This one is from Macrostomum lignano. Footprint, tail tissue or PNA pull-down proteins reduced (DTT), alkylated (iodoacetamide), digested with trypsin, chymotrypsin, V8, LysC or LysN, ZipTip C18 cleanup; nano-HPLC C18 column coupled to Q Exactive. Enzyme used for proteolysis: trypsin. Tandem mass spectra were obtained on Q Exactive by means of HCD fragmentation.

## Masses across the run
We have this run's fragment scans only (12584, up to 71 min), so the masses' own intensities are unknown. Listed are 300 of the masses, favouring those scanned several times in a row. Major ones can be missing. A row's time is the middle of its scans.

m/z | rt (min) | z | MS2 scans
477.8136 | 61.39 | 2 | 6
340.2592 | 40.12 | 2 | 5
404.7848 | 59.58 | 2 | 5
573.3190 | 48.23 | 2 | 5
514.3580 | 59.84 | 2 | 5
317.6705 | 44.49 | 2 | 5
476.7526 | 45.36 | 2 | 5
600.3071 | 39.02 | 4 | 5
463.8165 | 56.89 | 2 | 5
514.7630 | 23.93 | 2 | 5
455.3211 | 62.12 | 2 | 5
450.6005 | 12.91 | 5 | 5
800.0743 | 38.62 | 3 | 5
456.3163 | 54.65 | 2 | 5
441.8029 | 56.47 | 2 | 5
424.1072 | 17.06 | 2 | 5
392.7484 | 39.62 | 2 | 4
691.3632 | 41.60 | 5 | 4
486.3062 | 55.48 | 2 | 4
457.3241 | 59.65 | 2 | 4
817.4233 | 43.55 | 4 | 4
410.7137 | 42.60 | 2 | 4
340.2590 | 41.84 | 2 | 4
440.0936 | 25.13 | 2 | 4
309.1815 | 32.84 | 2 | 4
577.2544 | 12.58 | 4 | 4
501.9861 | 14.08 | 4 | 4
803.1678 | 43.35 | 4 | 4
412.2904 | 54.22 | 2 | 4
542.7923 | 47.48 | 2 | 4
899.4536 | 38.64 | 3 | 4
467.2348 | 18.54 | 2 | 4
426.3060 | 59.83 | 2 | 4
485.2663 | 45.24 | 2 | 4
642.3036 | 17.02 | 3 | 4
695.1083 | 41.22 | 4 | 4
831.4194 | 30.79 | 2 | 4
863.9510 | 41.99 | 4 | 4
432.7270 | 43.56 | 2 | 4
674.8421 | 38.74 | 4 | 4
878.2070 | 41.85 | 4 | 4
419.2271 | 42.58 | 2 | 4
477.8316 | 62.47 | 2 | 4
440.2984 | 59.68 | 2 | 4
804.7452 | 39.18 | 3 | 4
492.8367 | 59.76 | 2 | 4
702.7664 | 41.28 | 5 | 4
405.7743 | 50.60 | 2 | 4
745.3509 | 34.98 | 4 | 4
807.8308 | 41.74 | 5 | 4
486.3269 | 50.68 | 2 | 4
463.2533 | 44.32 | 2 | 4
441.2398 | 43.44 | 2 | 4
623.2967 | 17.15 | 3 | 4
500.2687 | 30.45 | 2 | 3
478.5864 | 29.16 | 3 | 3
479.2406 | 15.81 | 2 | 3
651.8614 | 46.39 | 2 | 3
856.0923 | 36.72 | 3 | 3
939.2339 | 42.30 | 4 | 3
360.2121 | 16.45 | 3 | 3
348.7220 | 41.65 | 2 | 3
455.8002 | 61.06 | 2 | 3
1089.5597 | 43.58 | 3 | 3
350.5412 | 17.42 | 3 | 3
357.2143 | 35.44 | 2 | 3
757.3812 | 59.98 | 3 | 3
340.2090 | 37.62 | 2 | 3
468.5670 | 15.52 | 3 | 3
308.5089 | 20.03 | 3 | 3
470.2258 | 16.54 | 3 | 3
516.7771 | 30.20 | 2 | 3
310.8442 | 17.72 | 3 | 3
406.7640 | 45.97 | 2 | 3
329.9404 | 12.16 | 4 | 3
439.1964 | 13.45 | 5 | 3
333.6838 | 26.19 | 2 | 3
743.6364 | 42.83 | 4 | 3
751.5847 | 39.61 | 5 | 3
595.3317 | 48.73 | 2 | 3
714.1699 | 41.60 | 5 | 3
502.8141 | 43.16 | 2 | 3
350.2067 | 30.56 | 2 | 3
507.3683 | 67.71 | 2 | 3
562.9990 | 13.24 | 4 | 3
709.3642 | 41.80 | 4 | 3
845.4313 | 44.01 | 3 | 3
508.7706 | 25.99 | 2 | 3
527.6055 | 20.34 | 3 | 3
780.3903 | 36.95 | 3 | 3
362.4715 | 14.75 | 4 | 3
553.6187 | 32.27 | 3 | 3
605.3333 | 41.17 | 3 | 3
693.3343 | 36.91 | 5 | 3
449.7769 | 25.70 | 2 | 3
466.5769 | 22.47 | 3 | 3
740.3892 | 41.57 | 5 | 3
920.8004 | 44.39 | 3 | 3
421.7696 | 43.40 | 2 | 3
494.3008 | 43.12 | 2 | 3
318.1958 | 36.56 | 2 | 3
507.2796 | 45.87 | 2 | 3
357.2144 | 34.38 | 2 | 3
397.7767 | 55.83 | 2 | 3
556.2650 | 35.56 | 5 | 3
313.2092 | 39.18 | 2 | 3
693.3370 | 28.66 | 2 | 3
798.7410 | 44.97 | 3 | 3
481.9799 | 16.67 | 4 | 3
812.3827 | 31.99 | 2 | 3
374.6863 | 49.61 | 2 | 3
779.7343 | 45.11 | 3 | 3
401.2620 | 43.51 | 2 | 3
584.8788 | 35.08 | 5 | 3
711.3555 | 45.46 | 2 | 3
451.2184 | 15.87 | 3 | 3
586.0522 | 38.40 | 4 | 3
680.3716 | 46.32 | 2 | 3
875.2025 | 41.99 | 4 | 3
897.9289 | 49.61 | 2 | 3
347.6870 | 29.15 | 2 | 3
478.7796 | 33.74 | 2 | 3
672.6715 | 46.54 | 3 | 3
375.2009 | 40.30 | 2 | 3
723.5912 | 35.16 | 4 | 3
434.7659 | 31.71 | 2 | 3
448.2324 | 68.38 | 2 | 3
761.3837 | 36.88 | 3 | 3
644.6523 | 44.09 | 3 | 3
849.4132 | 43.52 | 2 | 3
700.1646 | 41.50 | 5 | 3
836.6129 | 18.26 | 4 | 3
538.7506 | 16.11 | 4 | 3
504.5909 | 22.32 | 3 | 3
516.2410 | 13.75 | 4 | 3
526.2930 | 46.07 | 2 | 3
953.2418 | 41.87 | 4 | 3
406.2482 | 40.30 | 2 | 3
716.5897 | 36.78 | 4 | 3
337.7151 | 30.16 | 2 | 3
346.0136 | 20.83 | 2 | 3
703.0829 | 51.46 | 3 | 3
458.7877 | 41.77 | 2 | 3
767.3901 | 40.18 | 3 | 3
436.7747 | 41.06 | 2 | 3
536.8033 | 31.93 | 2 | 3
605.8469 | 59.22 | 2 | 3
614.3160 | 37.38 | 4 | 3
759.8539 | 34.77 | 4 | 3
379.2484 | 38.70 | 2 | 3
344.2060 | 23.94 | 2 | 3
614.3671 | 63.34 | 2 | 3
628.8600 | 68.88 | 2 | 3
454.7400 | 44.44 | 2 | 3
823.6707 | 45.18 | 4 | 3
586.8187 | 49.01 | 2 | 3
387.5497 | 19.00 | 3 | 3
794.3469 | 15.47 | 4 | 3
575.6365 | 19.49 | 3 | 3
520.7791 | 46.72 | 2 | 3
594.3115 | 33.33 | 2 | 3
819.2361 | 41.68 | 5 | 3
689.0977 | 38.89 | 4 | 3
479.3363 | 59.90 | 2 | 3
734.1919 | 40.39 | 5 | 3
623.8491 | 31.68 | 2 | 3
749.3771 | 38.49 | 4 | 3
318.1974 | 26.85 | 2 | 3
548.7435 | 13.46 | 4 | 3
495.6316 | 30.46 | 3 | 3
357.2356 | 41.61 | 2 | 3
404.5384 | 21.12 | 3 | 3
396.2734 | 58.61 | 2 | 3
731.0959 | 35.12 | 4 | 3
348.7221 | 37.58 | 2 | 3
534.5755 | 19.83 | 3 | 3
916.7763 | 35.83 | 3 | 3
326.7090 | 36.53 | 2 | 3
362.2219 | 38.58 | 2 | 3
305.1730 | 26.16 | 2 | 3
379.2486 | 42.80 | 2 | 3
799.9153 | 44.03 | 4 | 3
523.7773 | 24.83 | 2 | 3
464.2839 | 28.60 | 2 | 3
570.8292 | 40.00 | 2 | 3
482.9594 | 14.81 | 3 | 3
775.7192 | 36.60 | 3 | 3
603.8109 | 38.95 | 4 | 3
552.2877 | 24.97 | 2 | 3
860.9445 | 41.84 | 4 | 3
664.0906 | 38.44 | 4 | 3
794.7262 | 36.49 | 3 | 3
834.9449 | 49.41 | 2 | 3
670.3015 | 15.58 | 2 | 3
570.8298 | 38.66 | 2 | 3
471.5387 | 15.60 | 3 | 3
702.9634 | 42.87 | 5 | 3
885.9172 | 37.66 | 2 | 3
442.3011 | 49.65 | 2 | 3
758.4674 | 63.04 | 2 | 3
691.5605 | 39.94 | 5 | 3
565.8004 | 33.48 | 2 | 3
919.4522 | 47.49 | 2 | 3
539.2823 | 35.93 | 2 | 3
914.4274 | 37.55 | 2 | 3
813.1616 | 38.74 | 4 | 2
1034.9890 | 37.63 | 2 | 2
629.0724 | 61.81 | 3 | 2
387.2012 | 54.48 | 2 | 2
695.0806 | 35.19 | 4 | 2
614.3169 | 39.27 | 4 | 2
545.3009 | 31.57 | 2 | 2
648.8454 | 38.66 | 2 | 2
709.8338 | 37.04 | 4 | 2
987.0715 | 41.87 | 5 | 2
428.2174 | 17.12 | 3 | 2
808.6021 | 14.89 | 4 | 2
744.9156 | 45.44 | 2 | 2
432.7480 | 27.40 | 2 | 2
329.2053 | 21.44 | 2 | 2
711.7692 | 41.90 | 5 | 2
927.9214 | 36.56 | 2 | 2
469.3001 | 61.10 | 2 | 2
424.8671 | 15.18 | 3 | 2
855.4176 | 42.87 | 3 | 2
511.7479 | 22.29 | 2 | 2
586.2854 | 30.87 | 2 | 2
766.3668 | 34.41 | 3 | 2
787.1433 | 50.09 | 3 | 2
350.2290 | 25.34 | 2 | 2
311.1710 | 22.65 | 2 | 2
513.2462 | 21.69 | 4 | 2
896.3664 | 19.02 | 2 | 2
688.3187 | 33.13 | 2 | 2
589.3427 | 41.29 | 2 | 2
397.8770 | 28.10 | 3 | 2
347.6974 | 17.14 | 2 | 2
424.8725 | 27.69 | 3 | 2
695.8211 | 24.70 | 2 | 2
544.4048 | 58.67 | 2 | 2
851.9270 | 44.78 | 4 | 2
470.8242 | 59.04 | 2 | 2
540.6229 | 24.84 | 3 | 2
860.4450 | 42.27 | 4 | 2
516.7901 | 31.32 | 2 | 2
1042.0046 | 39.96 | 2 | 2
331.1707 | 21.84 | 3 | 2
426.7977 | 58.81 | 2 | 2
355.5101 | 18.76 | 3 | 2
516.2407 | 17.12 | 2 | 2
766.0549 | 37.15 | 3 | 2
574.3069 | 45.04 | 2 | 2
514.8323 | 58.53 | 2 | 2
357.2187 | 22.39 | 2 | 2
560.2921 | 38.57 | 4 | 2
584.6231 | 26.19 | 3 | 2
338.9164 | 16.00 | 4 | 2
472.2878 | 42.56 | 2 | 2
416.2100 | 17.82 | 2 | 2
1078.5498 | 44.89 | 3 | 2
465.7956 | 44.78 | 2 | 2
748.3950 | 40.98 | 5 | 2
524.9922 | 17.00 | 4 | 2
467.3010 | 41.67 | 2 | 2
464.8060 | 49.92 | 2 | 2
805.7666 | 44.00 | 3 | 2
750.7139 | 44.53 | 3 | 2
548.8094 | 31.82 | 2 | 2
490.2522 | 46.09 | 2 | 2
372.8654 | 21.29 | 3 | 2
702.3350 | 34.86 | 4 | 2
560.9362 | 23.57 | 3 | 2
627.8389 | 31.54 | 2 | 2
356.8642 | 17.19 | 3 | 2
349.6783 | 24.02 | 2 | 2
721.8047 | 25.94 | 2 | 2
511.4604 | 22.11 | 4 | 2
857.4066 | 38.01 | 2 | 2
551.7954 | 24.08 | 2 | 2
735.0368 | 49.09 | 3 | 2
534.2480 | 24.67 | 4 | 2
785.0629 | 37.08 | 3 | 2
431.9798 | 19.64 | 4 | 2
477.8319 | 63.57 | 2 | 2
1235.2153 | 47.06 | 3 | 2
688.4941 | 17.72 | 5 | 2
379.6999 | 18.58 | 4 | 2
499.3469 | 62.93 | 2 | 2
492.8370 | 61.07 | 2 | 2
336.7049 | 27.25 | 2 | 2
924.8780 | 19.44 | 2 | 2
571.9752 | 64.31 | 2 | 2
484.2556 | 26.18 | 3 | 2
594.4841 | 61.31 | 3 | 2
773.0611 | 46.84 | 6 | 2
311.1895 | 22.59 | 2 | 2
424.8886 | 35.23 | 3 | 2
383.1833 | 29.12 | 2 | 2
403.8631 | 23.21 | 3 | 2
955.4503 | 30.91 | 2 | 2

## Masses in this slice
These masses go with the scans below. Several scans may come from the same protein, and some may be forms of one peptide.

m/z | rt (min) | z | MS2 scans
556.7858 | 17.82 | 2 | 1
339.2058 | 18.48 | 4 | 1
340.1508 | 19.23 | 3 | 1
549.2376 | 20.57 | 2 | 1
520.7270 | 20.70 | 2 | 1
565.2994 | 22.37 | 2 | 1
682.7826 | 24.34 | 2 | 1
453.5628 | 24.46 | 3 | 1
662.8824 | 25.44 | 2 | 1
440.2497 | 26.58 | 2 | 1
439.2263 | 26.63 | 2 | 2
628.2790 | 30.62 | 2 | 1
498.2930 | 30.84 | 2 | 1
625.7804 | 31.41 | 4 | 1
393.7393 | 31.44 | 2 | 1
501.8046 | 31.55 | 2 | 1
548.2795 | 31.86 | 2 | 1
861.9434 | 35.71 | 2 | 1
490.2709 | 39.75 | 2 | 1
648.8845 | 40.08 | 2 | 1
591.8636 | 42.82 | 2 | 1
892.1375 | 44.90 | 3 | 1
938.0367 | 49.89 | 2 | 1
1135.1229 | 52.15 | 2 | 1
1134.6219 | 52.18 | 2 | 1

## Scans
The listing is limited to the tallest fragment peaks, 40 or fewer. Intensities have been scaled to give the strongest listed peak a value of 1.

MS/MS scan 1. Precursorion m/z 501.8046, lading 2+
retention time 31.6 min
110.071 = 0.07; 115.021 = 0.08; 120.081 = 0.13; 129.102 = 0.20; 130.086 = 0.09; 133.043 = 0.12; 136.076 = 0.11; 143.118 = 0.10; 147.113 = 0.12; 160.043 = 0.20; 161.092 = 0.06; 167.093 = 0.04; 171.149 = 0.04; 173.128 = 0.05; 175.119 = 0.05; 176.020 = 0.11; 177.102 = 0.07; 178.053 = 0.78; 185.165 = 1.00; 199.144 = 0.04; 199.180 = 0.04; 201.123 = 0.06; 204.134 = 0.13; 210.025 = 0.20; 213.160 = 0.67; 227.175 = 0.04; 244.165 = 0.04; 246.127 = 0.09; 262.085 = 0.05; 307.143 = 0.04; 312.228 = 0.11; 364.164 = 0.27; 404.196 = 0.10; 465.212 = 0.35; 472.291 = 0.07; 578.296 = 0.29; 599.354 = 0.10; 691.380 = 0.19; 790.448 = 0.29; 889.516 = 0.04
ID: IVVIITC(cam)GK [high]
Fragment annotation:
m/z 129.102: y1-H2O
m/z 130.086: y1-NH3
m/z 133.043: immonium C(cam)
m/z 147.113: y1
m/z 171.149: int. VV-CO
m/z 185.165: a2
m/z 199.144: int. VV
m/z 199.180: int. II-CO
m/z 204.134: y2
m/z 213.160: b2
m/z 227.175: int. II
m/z 262.085: int. TC(cam)
m/z 312.228: b3
m/z 364.164: y3
m/z 465.212: y4
m/z 578.296: y5
m/z 691.380: y6
m/z 790.448: y7
m/z 889.516: y8

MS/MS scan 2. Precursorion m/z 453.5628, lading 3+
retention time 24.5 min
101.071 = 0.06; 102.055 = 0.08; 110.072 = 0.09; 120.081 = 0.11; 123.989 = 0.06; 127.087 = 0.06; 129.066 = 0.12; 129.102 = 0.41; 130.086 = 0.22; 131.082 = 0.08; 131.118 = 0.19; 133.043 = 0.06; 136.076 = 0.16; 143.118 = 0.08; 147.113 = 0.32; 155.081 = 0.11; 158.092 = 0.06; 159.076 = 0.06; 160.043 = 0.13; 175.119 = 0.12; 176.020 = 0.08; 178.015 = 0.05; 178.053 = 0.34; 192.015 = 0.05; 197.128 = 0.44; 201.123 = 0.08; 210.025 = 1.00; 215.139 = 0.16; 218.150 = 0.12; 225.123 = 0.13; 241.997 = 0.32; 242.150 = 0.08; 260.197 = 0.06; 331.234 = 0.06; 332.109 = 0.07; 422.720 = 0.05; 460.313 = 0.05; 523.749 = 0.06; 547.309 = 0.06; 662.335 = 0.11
ID: LQASDSC(cam)HSLLK [high]
Fragment annotation:
m/z 101.071: immonium Q
m/z 110.072: immonium H
m/z 129.102: y1-H2O
m/z 130.086: y1-NH3
m/z 133.043: immonium C(cam)
m/z 147.113: y1
m/z 225.123: b2-NH3
m/z 242.150: b2
m/z 260.197: y2
m/z 422.720: y7 2+
m/z 460.313: y4
m/z 523.749: y9 2+

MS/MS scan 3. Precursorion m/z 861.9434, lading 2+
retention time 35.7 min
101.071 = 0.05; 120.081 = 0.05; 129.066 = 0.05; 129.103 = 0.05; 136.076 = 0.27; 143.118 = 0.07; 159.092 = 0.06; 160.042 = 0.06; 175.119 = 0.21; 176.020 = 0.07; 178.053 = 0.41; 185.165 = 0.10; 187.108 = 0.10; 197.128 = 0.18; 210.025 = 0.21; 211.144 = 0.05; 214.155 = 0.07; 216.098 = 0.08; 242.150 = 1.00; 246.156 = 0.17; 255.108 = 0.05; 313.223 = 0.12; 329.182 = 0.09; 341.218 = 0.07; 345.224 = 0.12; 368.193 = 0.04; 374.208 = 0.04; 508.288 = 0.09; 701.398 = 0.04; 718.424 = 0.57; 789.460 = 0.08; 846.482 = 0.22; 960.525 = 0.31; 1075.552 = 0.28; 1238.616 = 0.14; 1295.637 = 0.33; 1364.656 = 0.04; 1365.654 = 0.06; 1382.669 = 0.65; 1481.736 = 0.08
ID: GALVSGYDNGAPLYVAR [high]
Fragment annotation:
m/z 101.071: a2
m/z 129.066: b2
m/z 136.076: immonium Y
m/z 175.119: y1
m/z 187.108: int. VS
m/z 211.144: int. PL
m/z 214.155: a3
m/z 242.150: b3
m/z 246.156: y2
m/z 313.223: a4
m/z 341.218: b4
m/z 345.224: y3
m/z 374.208: int. PLY
m/z 508.288: y4
m/z 701.398: y6-NH3
m/z 718.424: y6
m/z 789.460: y7
m/z 846.482: y8
m/z 960.525: y9
m/z 1075.552: y10
m/z 1238.616: y11
m/z 1295.637: y12
m/z 1364.656: y13-H2O
m/z 1365.654: y13-NH3
m/z 1382.669: y13
m/z 1481.736: y14

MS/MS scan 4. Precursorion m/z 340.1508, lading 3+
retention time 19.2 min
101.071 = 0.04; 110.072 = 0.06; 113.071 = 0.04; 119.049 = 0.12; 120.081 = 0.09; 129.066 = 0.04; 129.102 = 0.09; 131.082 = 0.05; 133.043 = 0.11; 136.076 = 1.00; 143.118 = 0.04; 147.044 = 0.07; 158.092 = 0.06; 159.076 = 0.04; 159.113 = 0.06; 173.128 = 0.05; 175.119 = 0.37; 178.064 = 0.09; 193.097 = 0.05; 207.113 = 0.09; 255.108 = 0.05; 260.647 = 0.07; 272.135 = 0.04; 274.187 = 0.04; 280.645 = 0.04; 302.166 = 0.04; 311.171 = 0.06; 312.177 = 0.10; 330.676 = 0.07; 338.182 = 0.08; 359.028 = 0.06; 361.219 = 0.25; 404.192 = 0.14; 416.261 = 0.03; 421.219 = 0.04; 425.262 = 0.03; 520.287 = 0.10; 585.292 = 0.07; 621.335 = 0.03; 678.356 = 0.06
ID: LC(cam)C(cam)C(cam)IHR [high]
Fragment annotation:
m/z 110.072: immonium H
m/z 133.043: immonium C(cam)
m/z 158.092: y1-NH3
m/z 175.119: y1
m/z 312.177: y2
m/z 425.262: y3
m/z 585.292: y4

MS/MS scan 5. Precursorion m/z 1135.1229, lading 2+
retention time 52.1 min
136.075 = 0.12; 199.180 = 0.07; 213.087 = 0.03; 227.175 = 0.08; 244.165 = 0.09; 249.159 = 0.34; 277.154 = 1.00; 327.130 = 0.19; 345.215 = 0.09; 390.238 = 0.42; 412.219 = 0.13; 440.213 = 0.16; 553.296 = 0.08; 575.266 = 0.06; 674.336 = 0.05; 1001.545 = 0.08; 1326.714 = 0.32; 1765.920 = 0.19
ID: YIILPDNLPLDTLLVDDTPK selected as M+1 [fairly high]
Fragment annotation:
m/z 136.075: immonium Y
m/z 199.180: int. II-CO
m/z 213.087: int. PD
m/z 227.175: int. II
m/z 244.165: y2
m/z 249.159: a2
m/z 277.154: b2
m/z 327.130: int. PDN
m/z 345.215: y3
m/z 390.238: b3
m/z 440.213: int. LPDN
m/z 575.266: y5
m/z 674.336: y6
m/z 1001.545: y9
m/z 1326.714: y12
m/z 1765.920: y16

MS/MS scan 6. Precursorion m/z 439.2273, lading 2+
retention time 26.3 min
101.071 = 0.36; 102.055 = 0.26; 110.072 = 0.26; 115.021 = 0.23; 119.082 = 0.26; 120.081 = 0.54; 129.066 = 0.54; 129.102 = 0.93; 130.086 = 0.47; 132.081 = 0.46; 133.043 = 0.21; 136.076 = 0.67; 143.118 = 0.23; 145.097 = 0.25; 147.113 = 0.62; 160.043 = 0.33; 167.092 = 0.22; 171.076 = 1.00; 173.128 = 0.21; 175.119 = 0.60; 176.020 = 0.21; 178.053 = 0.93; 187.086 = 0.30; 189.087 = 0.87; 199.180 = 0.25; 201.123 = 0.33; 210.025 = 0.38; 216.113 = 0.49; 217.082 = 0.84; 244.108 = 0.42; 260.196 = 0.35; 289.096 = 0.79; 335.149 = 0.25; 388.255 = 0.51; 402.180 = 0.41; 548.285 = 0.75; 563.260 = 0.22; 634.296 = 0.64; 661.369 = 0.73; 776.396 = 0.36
ID: TDLC(cam)GALK [high]
Fragment annotation:
m/z 129.102: y1-H2O
m/z 130.086: y1-NH3
m/z 133.043: immonium C(cam)
m/z 147.113: y1
m/z 189.087: a2
m/z 217.082: b2
m/z 260.196: y2
m/z 289.096: int. C(cam)GA
m/z 388.255: y4
m/z 402.180: int. LC(cam)GA
m/z 548.285: y5
m/z 661.369: y6
m/z 776.396: y7

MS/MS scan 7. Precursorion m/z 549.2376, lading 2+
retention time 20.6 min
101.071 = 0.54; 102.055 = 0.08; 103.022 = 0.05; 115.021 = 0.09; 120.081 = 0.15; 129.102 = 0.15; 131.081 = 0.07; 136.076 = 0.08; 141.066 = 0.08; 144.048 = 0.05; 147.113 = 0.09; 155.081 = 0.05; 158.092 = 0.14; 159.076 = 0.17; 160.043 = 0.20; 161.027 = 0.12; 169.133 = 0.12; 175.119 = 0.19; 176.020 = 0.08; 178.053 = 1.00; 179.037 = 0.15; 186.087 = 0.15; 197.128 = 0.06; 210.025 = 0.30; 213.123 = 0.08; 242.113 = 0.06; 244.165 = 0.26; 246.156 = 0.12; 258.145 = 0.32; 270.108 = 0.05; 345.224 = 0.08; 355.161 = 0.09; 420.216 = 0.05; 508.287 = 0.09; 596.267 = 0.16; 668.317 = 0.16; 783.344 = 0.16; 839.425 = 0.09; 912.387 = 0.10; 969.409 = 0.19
ID: (cam)-AGEDC(cam)YVAR [fairly high]
Fragment annotation:
m/z 101.071: a1
m/z 102.055: immonium E
m/z 136.076: immonium Y
m/z 158.092: a2
m/z 175.119: y1
m/z 186.087: b2
m/z 246.156: y2
m/z 345.224: y3
m/z 508.287: y4
m/z 668.317: y5
m/z 783.344: y6
m/z 912.387: y7
m/z 969.409: y8

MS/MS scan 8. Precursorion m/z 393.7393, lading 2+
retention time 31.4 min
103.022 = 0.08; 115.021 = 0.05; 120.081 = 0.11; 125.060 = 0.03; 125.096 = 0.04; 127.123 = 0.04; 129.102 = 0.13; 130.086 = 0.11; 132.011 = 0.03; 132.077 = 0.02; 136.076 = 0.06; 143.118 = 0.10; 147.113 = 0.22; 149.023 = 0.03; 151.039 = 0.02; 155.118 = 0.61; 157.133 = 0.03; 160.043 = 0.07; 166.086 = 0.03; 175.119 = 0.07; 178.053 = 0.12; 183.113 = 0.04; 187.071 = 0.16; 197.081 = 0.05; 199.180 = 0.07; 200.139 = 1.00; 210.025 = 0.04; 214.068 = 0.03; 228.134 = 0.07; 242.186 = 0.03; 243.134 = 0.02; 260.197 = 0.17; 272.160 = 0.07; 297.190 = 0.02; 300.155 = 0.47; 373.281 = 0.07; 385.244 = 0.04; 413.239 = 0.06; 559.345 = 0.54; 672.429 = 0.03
ID: (cam)-GIGELIK [low]; VQGEIIK [very low]; NIADIIK [very low]
Fragment annotation (best match):
m/z 129.102: y1-H2O
m/z 130.086: y1-NH3
m/z 147.113: y1
m/z 187.071: int. GE
m/z 200.139: a2
m/z 228.134: b2
m/z 242.186: y2-H2O
m/z 243.134: int. EL
m/z 260.197: y2
m/z 300.155: int. IGE
m/z 373.281: y3
m/z 413.239: int. IGEL
m/z 559.345: y5
m/z 672.429: y6

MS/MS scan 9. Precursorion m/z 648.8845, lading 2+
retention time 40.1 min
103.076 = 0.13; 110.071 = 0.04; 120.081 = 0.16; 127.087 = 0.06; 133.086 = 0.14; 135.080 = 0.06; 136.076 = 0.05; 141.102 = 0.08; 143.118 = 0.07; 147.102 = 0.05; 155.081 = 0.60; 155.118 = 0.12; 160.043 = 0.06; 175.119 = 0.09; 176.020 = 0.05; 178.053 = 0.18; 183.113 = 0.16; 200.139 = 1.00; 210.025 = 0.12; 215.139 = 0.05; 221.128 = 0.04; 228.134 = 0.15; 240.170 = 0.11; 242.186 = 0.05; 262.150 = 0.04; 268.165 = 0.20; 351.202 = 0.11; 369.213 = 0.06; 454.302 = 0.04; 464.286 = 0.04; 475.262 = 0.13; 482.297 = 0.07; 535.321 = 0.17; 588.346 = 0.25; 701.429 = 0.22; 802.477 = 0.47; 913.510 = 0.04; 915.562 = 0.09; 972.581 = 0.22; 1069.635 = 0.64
ID: NIPGITLINVSR [high]
Fragment annotation:
m/z 127.087: int. PG-CO
m/z 155.081: int. PG
m/z 175.119: y1
m/z 200.139: a2
m/z 215.139: int. IT
m/z 228.134: b2
m/z 262.150: y2
m/z 268.165: int. IPG
m/z 369.213: int. PGIT
m/z 475.262: y4
m/z 482.297: int. PGITL
m/z 535.321: y10 2+
m/z 588.346: y5
m/z 701.429: y6
m/z 802.477: y7
m/z 915.562: y8
m/z 972.581: y9
m/z 1069.635: y10

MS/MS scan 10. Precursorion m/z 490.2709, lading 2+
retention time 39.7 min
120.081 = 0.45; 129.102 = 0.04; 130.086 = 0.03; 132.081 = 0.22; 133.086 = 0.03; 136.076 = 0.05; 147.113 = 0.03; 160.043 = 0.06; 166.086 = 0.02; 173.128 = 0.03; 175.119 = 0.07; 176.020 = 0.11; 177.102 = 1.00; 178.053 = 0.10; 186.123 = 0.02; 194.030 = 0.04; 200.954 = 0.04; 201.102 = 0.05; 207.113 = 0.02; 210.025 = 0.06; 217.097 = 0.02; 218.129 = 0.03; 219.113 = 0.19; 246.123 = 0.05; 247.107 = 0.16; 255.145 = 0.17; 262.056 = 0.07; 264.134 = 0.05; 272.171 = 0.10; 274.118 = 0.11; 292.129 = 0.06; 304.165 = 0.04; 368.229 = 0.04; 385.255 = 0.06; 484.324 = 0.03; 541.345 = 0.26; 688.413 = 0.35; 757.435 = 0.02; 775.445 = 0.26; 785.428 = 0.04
ID: no reliable match

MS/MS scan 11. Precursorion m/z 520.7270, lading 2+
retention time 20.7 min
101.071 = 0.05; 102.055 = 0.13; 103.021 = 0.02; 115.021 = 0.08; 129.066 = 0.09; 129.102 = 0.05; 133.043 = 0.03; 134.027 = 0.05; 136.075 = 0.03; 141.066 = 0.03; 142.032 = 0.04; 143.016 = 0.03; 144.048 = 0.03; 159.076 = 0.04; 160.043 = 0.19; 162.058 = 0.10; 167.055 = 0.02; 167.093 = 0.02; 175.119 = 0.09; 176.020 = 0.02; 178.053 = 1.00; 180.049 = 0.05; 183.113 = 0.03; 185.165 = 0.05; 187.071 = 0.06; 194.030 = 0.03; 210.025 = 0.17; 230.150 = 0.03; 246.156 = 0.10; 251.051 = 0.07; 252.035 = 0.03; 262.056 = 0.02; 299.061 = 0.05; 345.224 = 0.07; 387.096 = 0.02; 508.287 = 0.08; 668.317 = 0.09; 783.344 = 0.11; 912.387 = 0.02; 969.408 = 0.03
Relative to scan 7, this peptide measures about 57.02 Da lighter. The peaks in common include scan 7's y1, y2, y3, y4, y5, y6, y7 and y8. Moved by the same mass: scan 7's b2 to 129.066.
ID: AGEDC(cam)YVAR [high]
Fragment annotation:
m/z 101.071: a2
m/z 102.055: immonium E
m/z 129.066: b2
m/z 133.043: immonium C(cam)
m/z 136.075: immonium Y
m/z 175.119: y1
m/z 246.156: y2
m/z 345.224: y3
m/z 508.287: y4
m/z 668.317: y5
m/z 783.344: y6
m/z 912.387: y7
m/z 969.408: y8

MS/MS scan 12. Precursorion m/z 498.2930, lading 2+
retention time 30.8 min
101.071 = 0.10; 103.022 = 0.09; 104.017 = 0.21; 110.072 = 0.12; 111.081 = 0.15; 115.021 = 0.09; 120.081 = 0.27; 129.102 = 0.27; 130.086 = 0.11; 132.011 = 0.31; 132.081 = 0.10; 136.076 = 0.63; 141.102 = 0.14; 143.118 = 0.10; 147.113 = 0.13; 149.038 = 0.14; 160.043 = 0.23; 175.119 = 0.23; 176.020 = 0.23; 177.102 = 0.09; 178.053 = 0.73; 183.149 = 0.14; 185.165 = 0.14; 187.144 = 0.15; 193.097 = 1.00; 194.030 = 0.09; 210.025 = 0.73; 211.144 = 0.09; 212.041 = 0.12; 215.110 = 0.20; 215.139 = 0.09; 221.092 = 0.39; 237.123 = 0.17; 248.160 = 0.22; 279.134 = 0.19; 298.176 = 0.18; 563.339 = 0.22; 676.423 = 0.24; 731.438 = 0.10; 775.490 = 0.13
ID: GYVITTITK [high]
Fragment annotation:
m/z 129.102: y1-H2O
m/z 130.086: y1-NH3
m/z 136.076: immonium Y
m/z 147.113: y1
m/z 193.097: a2
m/z 221.092: b2
m/z 248.160: y2
m/z 563.339: y5
m/z 676.423: y6
m/z 775.490: y7

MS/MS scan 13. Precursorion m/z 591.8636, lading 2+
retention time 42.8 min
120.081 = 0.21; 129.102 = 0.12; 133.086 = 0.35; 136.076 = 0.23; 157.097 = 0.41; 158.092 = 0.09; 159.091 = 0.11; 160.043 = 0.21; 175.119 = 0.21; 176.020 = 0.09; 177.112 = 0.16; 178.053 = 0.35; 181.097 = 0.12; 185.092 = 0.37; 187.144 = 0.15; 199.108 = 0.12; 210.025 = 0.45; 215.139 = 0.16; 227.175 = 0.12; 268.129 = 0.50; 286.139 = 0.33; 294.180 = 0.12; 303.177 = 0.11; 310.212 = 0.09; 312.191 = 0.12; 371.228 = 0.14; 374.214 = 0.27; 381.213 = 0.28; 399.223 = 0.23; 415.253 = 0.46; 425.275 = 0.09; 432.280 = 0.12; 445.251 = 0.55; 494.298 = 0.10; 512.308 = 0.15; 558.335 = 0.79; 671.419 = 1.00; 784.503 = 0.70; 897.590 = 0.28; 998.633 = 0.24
ID: SPTLLLLAAAGR [high]
Fragment annotation:
m/z 157.097: a2
m/z 158.092: y1-NH3
m/z 175.119: y1
m/z 181.097: int. PT-H2O
m/z 185.092: b2
m/z 187.144: int. TL-CO
m/z 199.108: int. PT
m/z 215.139: int. TL
m/z 227.175: int. LL
m/z 268.129: b3-H2O
m/z 286.139: b3
m/z 294.180: int. PTL-H2O
m/z 303.177: y3
m/z 312.191: int. PTL
m/z 371.228: a4
m/z 374.214: y4
m/z 381.213: b4-H2O
m/z 399.223: b4
m/z 425.275: int. PTLL
m/z 445.251: y5
m/z 494.298: b5-H2O
m/z 512.308: b5
m/z 558.335: y6
m/z 671.419: y7
m/z 784.503: y8
m/z 897.590: y9
m/z 998.633: y10

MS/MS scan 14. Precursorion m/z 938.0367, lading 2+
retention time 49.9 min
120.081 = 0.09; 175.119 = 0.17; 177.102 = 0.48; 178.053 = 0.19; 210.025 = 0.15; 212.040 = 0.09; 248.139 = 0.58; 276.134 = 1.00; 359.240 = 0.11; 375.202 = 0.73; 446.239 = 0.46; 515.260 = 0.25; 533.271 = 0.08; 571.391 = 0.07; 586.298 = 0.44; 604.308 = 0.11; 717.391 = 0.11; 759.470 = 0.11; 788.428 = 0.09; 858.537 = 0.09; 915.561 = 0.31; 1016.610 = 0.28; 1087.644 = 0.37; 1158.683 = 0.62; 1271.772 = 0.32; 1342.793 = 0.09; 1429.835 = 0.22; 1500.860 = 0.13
ID: (cam)-FAVASAIAATGVTSLVLAR [medium]
Fragment annotation:
m/z 120.081: immonium F
m/z 175.119: y1
m/z 177.102: a1
m/z 248.139: a2
m/z 276.134: b2
m/z 359.240: y3
m/z 375.202: b3
m/z 446.239: b4
m/z 515.260: b5-H2O
m/z 533.271: b5
m/z 571.391: y5
m/z 586.298: b6-H2O
m/z 604.308: b6
m/z 717.391: b7
m/z 759.470: y7
m/z 788.428: b8
m/z 858.537: y8
m/z 915.561: y9
m/z 1016.610: y10
m/z 1087.644: y11
m/z 1158.683: y12
m/z 1271.772: y13
m/z 1342.793: y14
m/z 1429.835: y15
m/z 1500.860: y16

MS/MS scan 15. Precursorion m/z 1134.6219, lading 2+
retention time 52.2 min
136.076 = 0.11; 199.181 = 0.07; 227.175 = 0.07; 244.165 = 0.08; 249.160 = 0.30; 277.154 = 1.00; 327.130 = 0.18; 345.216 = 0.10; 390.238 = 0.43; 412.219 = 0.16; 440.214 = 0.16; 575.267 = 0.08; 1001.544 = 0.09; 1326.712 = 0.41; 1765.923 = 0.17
ID: YIILPDNLPLDTLLVDDTPK [fairly high]
Fragment annotation:
m/z 136.076: immonium Y
m/z 199.181: int. II-CO
m/z 227.175: int. II
m/z 244.165: y2
m/z 249.160: a2
m/z 277.154: b2
m/z 327.130: int. PDN
m/z 345.216: y3
m/z 390.238: b3
m/z 440.214: int. LPDN
m/z 575.267: y5
m/z 1001.544: y9
m/z 1326.712: y12
m/z 1765.923: y16

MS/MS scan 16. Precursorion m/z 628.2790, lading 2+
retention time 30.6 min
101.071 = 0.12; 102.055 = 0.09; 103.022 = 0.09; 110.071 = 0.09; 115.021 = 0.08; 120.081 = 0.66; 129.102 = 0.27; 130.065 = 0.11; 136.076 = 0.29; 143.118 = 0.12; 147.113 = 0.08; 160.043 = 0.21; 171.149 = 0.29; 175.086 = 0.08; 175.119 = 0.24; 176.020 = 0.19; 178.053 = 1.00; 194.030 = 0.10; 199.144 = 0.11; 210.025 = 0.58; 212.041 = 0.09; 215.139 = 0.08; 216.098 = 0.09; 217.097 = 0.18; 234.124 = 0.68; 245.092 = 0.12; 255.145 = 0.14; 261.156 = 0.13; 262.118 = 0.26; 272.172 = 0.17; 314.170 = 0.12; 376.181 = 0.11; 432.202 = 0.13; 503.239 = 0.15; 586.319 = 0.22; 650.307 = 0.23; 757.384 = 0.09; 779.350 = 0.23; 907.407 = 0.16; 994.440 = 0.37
ID: NFSQEFAC(cam)PR [high]
Fragment annotation:
m/z 101.071: immonium Q
m/z 102.055: immonium E
m/z 120.081: immonium F
m/z 175.119: y1
m/z 216.098: int. SQ
m/z 234.124: a2
m/z 245.092: b2-NH3
m/z 255.145: y2-NH3
m/z 262.118: b2
m/z 272.172: y2
m/z 432.202: y3
m/z 503.239: y4
m/z 650.307: y5
m/z 779.350: y6
m/z 907.407: y7
m/z 994.440: y8

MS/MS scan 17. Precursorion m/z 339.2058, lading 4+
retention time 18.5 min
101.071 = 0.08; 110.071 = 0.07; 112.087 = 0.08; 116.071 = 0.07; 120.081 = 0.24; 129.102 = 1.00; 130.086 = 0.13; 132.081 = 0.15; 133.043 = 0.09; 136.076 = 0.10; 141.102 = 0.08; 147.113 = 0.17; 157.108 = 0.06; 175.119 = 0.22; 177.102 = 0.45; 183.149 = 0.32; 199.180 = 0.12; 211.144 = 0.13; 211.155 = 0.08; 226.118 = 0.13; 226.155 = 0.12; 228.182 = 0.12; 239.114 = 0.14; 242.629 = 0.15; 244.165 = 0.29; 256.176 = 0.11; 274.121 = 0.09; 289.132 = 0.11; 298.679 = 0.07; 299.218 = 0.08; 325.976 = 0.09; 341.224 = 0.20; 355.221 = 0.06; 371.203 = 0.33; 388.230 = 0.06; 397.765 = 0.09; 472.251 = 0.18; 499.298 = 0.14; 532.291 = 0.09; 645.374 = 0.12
ID: RVDKPILC(cam)KPK [high]
Fragment annotation:
m/z 112.087: immonium R-NH3
m/z 120.081: b2-NH3 2+
m/z 129.102: y1-H2O
m/z 130.086: y1-NH3
m/z 133.043: immonium C(cam)
m/z 147.113: y1
m/z 177.102: b3-H2O 2+
m/z 226.155: y2-H2O
m/z 228.182: a2
m/z 244.165: y2
m/z 256.176: b2
m/z 298.679: b5 2+
m/z 355.221: b6 2+
m/z 371.203: b3
m/z 499.298: b4
m/z 532.291: y4
m/z 645.374: y5

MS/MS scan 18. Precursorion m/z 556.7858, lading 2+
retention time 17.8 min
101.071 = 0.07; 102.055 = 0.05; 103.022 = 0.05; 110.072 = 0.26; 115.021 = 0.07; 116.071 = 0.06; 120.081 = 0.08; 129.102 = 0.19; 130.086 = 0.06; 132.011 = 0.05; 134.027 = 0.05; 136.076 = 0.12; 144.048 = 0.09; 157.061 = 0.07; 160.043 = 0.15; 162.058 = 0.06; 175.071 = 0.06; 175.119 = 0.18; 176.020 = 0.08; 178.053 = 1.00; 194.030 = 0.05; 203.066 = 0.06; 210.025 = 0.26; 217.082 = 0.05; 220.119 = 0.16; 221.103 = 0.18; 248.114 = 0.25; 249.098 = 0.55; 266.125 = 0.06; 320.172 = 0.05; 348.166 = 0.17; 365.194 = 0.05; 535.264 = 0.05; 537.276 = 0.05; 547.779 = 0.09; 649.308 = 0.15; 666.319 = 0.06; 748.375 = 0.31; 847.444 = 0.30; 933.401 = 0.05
ID: QHVVNTC(cam)VR [high]
Fragment annotation:
m/z 101.071: a1
m/z 110.072: immonium H
m/z 175.119: y1
m/z 248.114: b2-H2O
m/z 249.098: b2-NH3
m/z 266.125: b2
m/z 348.166: b3-NH3
m/z 365.194: b3
m/z 535.264: y4
m/z 547.779: p-H2O 2+
m/z 649.308: y5
m/z 748.375: y6
m/z 847.444: y7

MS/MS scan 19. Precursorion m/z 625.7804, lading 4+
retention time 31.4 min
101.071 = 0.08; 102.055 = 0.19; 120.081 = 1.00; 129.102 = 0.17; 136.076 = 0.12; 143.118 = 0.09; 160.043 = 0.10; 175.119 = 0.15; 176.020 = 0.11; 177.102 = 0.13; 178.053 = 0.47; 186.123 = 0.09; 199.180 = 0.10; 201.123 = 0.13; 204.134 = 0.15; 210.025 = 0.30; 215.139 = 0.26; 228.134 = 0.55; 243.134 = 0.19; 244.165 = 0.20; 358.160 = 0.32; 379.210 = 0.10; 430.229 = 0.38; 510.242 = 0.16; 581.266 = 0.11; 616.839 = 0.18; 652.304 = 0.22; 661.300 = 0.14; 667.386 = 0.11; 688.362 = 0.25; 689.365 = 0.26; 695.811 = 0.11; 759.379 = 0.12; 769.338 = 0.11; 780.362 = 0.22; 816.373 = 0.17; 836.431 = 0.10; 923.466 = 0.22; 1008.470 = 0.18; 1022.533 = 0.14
ID: TDRHPPC(cam)TLGDASEFGDVDPEGK [fairly high]
Fragment annotation:
m/z 102.055: immonium E
m/z 120.081: immonium F
m/z 129.102: y1-H2O
m/z 186.123: y2-H2O
m/z 204.134: y2
m/z 430.229: y4
m/z 510.242: b4
m/z 661.300: b12 2+
m/z 695.811: b13-H2O 2+
m/z 769.338: b14 2+
m/z 816.373: y8

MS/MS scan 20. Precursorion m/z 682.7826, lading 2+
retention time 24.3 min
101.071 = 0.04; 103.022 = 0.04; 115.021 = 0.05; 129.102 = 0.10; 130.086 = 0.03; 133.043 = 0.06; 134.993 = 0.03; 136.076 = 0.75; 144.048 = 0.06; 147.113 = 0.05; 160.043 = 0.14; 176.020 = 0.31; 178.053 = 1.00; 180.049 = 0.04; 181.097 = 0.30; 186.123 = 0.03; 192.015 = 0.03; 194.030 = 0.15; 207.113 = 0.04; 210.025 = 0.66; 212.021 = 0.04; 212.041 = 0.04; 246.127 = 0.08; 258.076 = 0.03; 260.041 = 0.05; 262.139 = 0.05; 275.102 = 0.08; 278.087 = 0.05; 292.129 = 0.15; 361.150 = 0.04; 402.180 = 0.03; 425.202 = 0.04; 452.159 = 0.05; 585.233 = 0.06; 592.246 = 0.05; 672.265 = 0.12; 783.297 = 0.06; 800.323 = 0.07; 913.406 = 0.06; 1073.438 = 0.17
ID: YQC(cam)IQSC(cam)YDK [high]
Fragment annotation:
m/z 101.071: immonium Q
m/z 129.102: y1-H2O
m/z 130.086: y1-NH3
m/z 133.043: immonium C(cam)
m/z 136.076: immonium Y
m/z 147.113: y1
m/z 262.139: y2
m/z 275.102: b2-NH3
m/z 292.129: b2
m/z 402.180: int. QC(cam)I
m/z 425.202: y3
m/z 452.159: b3
m/z 585.233: y4
m/z 592.246: y9-H2O 2+
m/z 672.265: y5
m/z 783.297: y6-NH3
m/z 800.323: y6
m/z 913.406: y7
m/z 1073.438: y8

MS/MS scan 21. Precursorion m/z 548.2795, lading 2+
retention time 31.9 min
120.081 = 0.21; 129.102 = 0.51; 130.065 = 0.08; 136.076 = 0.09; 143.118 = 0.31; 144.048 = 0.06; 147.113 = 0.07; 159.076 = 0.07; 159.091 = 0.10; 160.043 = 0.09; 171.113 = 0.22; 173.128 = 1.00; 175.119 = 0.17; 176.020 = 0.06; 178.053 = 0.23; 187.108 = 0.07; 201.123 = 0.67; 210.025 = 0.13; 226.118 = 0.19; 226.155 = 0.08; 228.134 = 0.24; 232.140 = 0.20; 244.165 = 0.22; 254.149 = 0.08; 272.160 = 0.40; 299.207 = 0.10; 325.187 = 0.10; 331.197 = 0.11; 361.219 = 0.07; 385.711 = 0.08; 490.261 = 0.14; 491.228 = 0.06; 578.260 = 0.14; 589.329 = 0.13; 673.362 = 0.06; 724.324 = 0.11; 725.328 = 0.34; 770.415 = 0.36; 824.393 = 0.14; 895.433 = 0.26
ID: SLAVFSC(cam)SPK [high]
Fragment annotation:
m/z 120.081: immonium F
m/z 129.102: y1-H2O
m/z 143.118: int. AV-CO
m/z 147.113: y1
m/z 171.113: int. AV
m/z 173.128: a2
m/z 201.123: b2
m/z 226.155: y2-H2O
m/z 244.165: y2
m/z 254.149: b3-H2O
m/z 272.160: b3
m/z 331.197: y3
m/z 491.228: y4
m/z 578.260: y5
m/z 725.328: y6
m/z 824.393: y7
m/z 895.433: y8

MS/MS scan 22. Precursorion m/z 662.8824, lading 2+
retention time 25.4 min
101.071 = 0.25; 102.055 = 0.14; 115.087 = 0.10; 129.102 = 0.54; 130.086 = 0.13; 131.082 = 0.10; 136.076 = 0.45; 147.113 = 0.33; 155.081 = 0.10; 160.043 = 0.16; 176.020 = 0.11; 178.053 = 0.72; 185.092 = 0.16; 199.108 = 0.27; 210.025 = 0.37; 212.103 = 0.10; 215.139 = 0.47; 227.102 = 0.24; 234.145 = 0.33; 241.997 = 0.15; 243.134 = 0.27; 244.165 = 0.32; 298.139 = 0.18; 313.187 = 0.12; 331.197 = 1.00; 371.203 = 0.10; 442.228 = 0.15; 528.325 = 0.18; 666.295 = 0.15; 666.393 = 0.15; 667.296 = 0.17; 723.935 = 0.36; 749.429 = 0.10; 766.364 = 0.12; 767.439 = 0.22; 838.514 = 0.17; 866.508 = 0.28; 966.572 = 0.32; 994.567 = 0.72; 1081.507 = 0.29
ID: (ac)-TARPVVTVQPSK [high]
Fragment annotation:
m/z 101.071: immonium Q
m/z 129.102: y1-H2O
m/z 130.086: y1-NH3
m/z 147.113: y1
m/z 234.145: y2
m/z 313.187: y3-H2O
m/z 331.197: y3
m/z 371.203: b3
m/z 442.228: y4-NH3
m/z 666.393: b6
m/z 749.429: b7-H2O
m/z 767.439: b7
m/z 838.514: a8
m/z 866.508: b8
m/z 966.572: a9
m/z 994.567: b9

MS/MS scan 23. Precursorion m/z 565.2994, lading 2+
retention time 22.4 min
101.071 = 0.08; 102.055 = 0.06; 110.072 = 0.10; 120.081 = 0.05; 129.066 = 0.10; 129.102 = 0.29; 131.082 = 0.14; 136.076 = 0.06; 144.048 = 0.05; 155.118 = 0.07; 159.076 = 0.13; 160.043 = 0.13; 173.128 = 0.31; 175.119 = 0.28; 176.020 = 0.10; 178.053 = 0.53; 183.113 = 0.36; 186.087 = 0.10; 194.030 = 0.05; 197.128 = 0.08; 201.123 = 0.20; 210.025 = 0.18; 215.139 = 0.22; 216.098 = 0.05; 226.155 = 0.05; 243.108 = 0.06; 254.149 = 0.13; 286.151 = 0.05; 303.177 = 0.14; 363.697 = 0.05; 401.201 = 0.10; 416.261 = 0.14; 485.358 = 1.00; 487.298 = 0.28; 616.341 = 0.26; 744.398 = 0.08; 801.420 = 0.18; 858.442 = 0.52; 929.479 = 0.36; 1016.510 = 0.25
ID: LSAGGQEALQR [high]
Fragment annotation:
m/z 101.071: immonium Q
m/z 102.055: immonium E
m/z 129.066: int. AG
m/z 131.082: int. SA-CO
m/z 159.076: int. SA
m/z 173.128: a2
m/z 175.119: y1
m/z 183.113: b2-H2O
m/z 186.087: int. GQ
m/z 201.123: b2
m/z 216.098: int. SAG
m/z 243.108: int. GGQ
m/z 254.149: b3-H2O
m/z 286.151: y2-NH3
m/z 303.177: y2
m/z 363.697: y6-H2O 2+
m/z 416.261: y3
m/z 487.298: y4
m/z 616.341: y5
m/z 744.398: y6
m/z 801.420: y7
m/z 858.442: y8
m/z 929.479: y9
m/z 1016.510: y10

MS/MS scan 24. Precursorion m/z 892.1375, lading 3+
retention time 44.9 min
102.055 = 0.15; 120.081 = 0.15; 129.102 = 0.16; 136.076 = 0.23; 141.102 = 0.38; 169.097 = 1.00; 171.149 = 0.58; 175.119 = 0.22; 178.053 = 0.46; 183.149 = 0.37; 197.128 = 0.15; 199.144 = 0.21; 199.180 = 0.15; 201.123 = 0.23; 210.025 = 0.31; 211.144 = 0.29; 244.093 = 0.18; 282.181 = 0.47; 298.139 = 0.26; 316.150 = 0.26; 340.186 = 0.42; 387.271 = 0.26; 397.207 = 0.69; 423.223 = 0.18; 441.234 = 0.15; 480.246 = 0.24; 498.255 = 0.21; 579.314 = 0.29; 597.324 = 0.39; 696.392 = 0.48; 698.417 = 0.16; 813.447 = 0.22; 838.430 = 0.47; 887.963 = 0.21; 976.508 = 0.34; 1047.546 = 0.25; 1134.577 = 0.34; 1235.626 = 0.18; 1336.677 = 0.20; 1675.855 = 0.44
ID: unknown

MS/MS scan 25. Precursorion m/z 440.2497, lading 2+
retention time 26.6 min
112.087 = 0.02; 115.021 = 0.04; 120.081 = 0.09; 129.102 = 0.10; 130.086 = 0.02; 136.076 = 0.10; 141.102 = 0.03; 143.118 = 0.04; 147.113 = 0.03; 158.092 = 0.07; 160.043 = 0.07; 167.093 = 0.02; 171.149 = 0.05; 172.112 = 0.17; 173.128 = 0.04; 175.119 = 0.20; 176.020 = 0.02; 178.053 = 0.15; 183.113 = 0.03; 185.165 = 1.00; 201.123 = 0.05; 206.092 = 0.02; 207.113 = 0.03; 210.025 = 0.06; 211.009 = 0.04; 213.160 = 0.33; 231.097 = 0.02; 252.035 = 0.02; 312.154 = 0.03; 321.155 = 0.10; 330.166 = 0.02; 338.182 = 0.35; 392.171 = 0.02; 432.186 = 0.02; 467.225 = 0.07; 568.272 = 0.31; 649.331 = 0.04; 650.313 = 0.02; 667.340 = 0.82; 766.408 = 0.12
ID: LVVTEYR [high]
Fragment annotation:
m/z 112.087: immonium R-NH3
m/z 136.076: immonium Y
m/z 158.092: y1-NH3
m/z 173.128: int. VT-CO
m/z 175.119: y1
m/z 183.113: int. VT-H2O
m/z 185.165: a2
m/z 201.123: int. VT
m/z 213.160: b2
m/z 231.097: int. TE
m/z 312.154: int. VTE-H2O
m/z 321.155: y2-NH3
m/z 330.166: int. VTE
m/z 338.182: y2
m/z 467.225: y3
m/z 568.272: y4
m/z 649.331: y5-H2O
m/z 650.313: y5-NH3
m/z 667.340: y5
m/z 766.408: y6

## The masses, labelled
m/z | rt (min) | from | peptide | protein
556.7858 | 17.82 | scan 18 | QHVVNTC(cam)VR | VWFA domain-containing protein (A0A267EFJ6)
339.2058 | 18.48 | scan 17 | RVDKPILC(cam)KPK | VWFA domain-containing protein (A0A267EFJ6)
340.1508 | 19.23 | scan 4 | LC(cam)C(cam)C(cam)IHR | VWFA domain-containing protein (A0A267EFJ6)
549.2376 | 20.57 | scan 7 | (cam)-AGEDC(cam)YVAR | Uncharacterized protein (A0A267FQT9)
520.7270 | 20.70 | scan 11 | AGEDC(cam)YVAR | Uncharacterized protein (A0A267FQT9)
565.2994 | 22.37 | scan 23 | LSAGGQEALQR | Reverse transcriptase domain-containing protein (A0A1I8I7C3)
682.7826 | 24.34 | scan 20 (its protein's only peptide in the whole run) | YQC(cam)IQSC(cam)YDK | C-type lectin domain-containing protein (A0A1I8GNC9) (rests on one peptide)
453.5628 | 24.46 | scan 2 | LQASDSC(cam)HSLLK | Reverse transcriptase domain-containing protein (A0A1I8I7C3)
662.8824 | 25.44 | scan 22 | (ac)-TARPVVTVQPSK | Large ribosomal subunit protein uL4 C-terminal domain-containing protein (A0A267FS98)
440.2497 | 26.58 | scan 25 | LVVTEYR | VWFA domain-containing protein (A0A267EFJ6)
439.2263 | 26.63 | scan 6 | TDLC(cam)GALK | VWFA domain-containing protein (A0A267EFJ6)
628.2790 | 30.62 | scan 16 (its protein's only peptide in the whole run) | NFSQEFAC(cam)PR | Pacifastin domain-containing protein (A0A1I8G3C6) (rests on one peptide)
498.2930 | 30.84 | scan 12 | GYVITTITK | VWFA domain-containing protein (A0A267EFJ6)
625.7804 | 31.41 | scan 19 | TDRHPPC(cam)TLGDASEFGDVDPEGK | Reverse transcriptase domain-containing protein (A0A1I8I7C3)
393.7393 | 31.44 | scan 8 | (cam)-GIGELIK (uncertain) | Reverse transcriptase domain-containing protein (A0A1I8I7C3), if the peptide is right
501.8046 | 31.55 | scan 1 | IVVIITC(cam)GK | VWFA domain-containing protein (A0A267EFJ6)
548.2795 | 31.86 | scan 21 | SLAVFSC(cam)SPK | VWFA domain-containing protein (A0A267EFJ6)
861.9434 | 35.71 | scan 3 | GALVSGYDNGAPLYVAR | Uncharacterized protein (A0A267FQT9)
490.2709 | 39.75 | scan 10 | not assigned | -
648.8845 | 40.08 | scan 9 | NIPGITLINVSR | Large ribosomal subunit protein uL4 C-terminal domain-containing protein (A0A267FS98)
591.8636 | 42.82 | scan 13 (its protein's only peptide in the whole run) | SPTLLLLAAAGR | protein disulfide-isomerase (A0A1I8IQ59) (rests on one peptide)
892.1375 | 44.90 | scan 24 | not assigned | -
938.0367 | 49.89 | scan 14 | (cam)-FAVASAIAATGVTSLVLAR (uncertain) | Large ribosomal subunit protein uL4 C-terminal domain-containing protein (A0A267FS98), if the peptide is right
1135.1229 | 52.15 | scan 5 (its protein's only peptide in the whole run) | YIILPDNLPLDTLLVDDTPK selected as M+1 | snRNP core protein D1 (A0A1I8JPC1) (rests on one peptide)
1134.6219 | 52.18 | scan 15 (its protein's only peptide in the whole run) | YIILPDNLPLDTLLVDDTPK | snRNP core protein D1 (A0A1I8JPC1) (rests on one peptide)

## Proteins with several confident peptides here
- Scans 1, 4, 6, 12, 17, 18, 21 and 25: 8 peptides of VWFA domain-containing protein (BOX15_Mlig029998g5, A0A267EFJ6). These scans cover residues 74-82, 184-194, 565-572, 589-597, 712-718, 808-816, 1086-1092 and 1504-1513 of its 1595 residues.
- Scans 2, 19 and 23: 3 peptides of Reverse transcriptase domain-containing protein (A0A1I8I7C3). These scans cover residues 724-746, 918-928 and 1004-1015 of its 2047 residues. Scan 8 may belong here too.
- Scans 3, 7 and 11: 2 peptides of Uncharacterized protein (BOX15_Mlig012514g1, A0A267FQT9). These scans cover residues 33-41 and 102-118 of its 158 residues.
- Scans 9 and 22: 2 peptides of Large ribosomal subunit protein uL4 C-terminal domain-containing protein (BOX15_Mlig026115g3, A0A267FS98). These scans cover residues 7-18 and 228-239 of its 385 residues. Scan 14 may belong here too.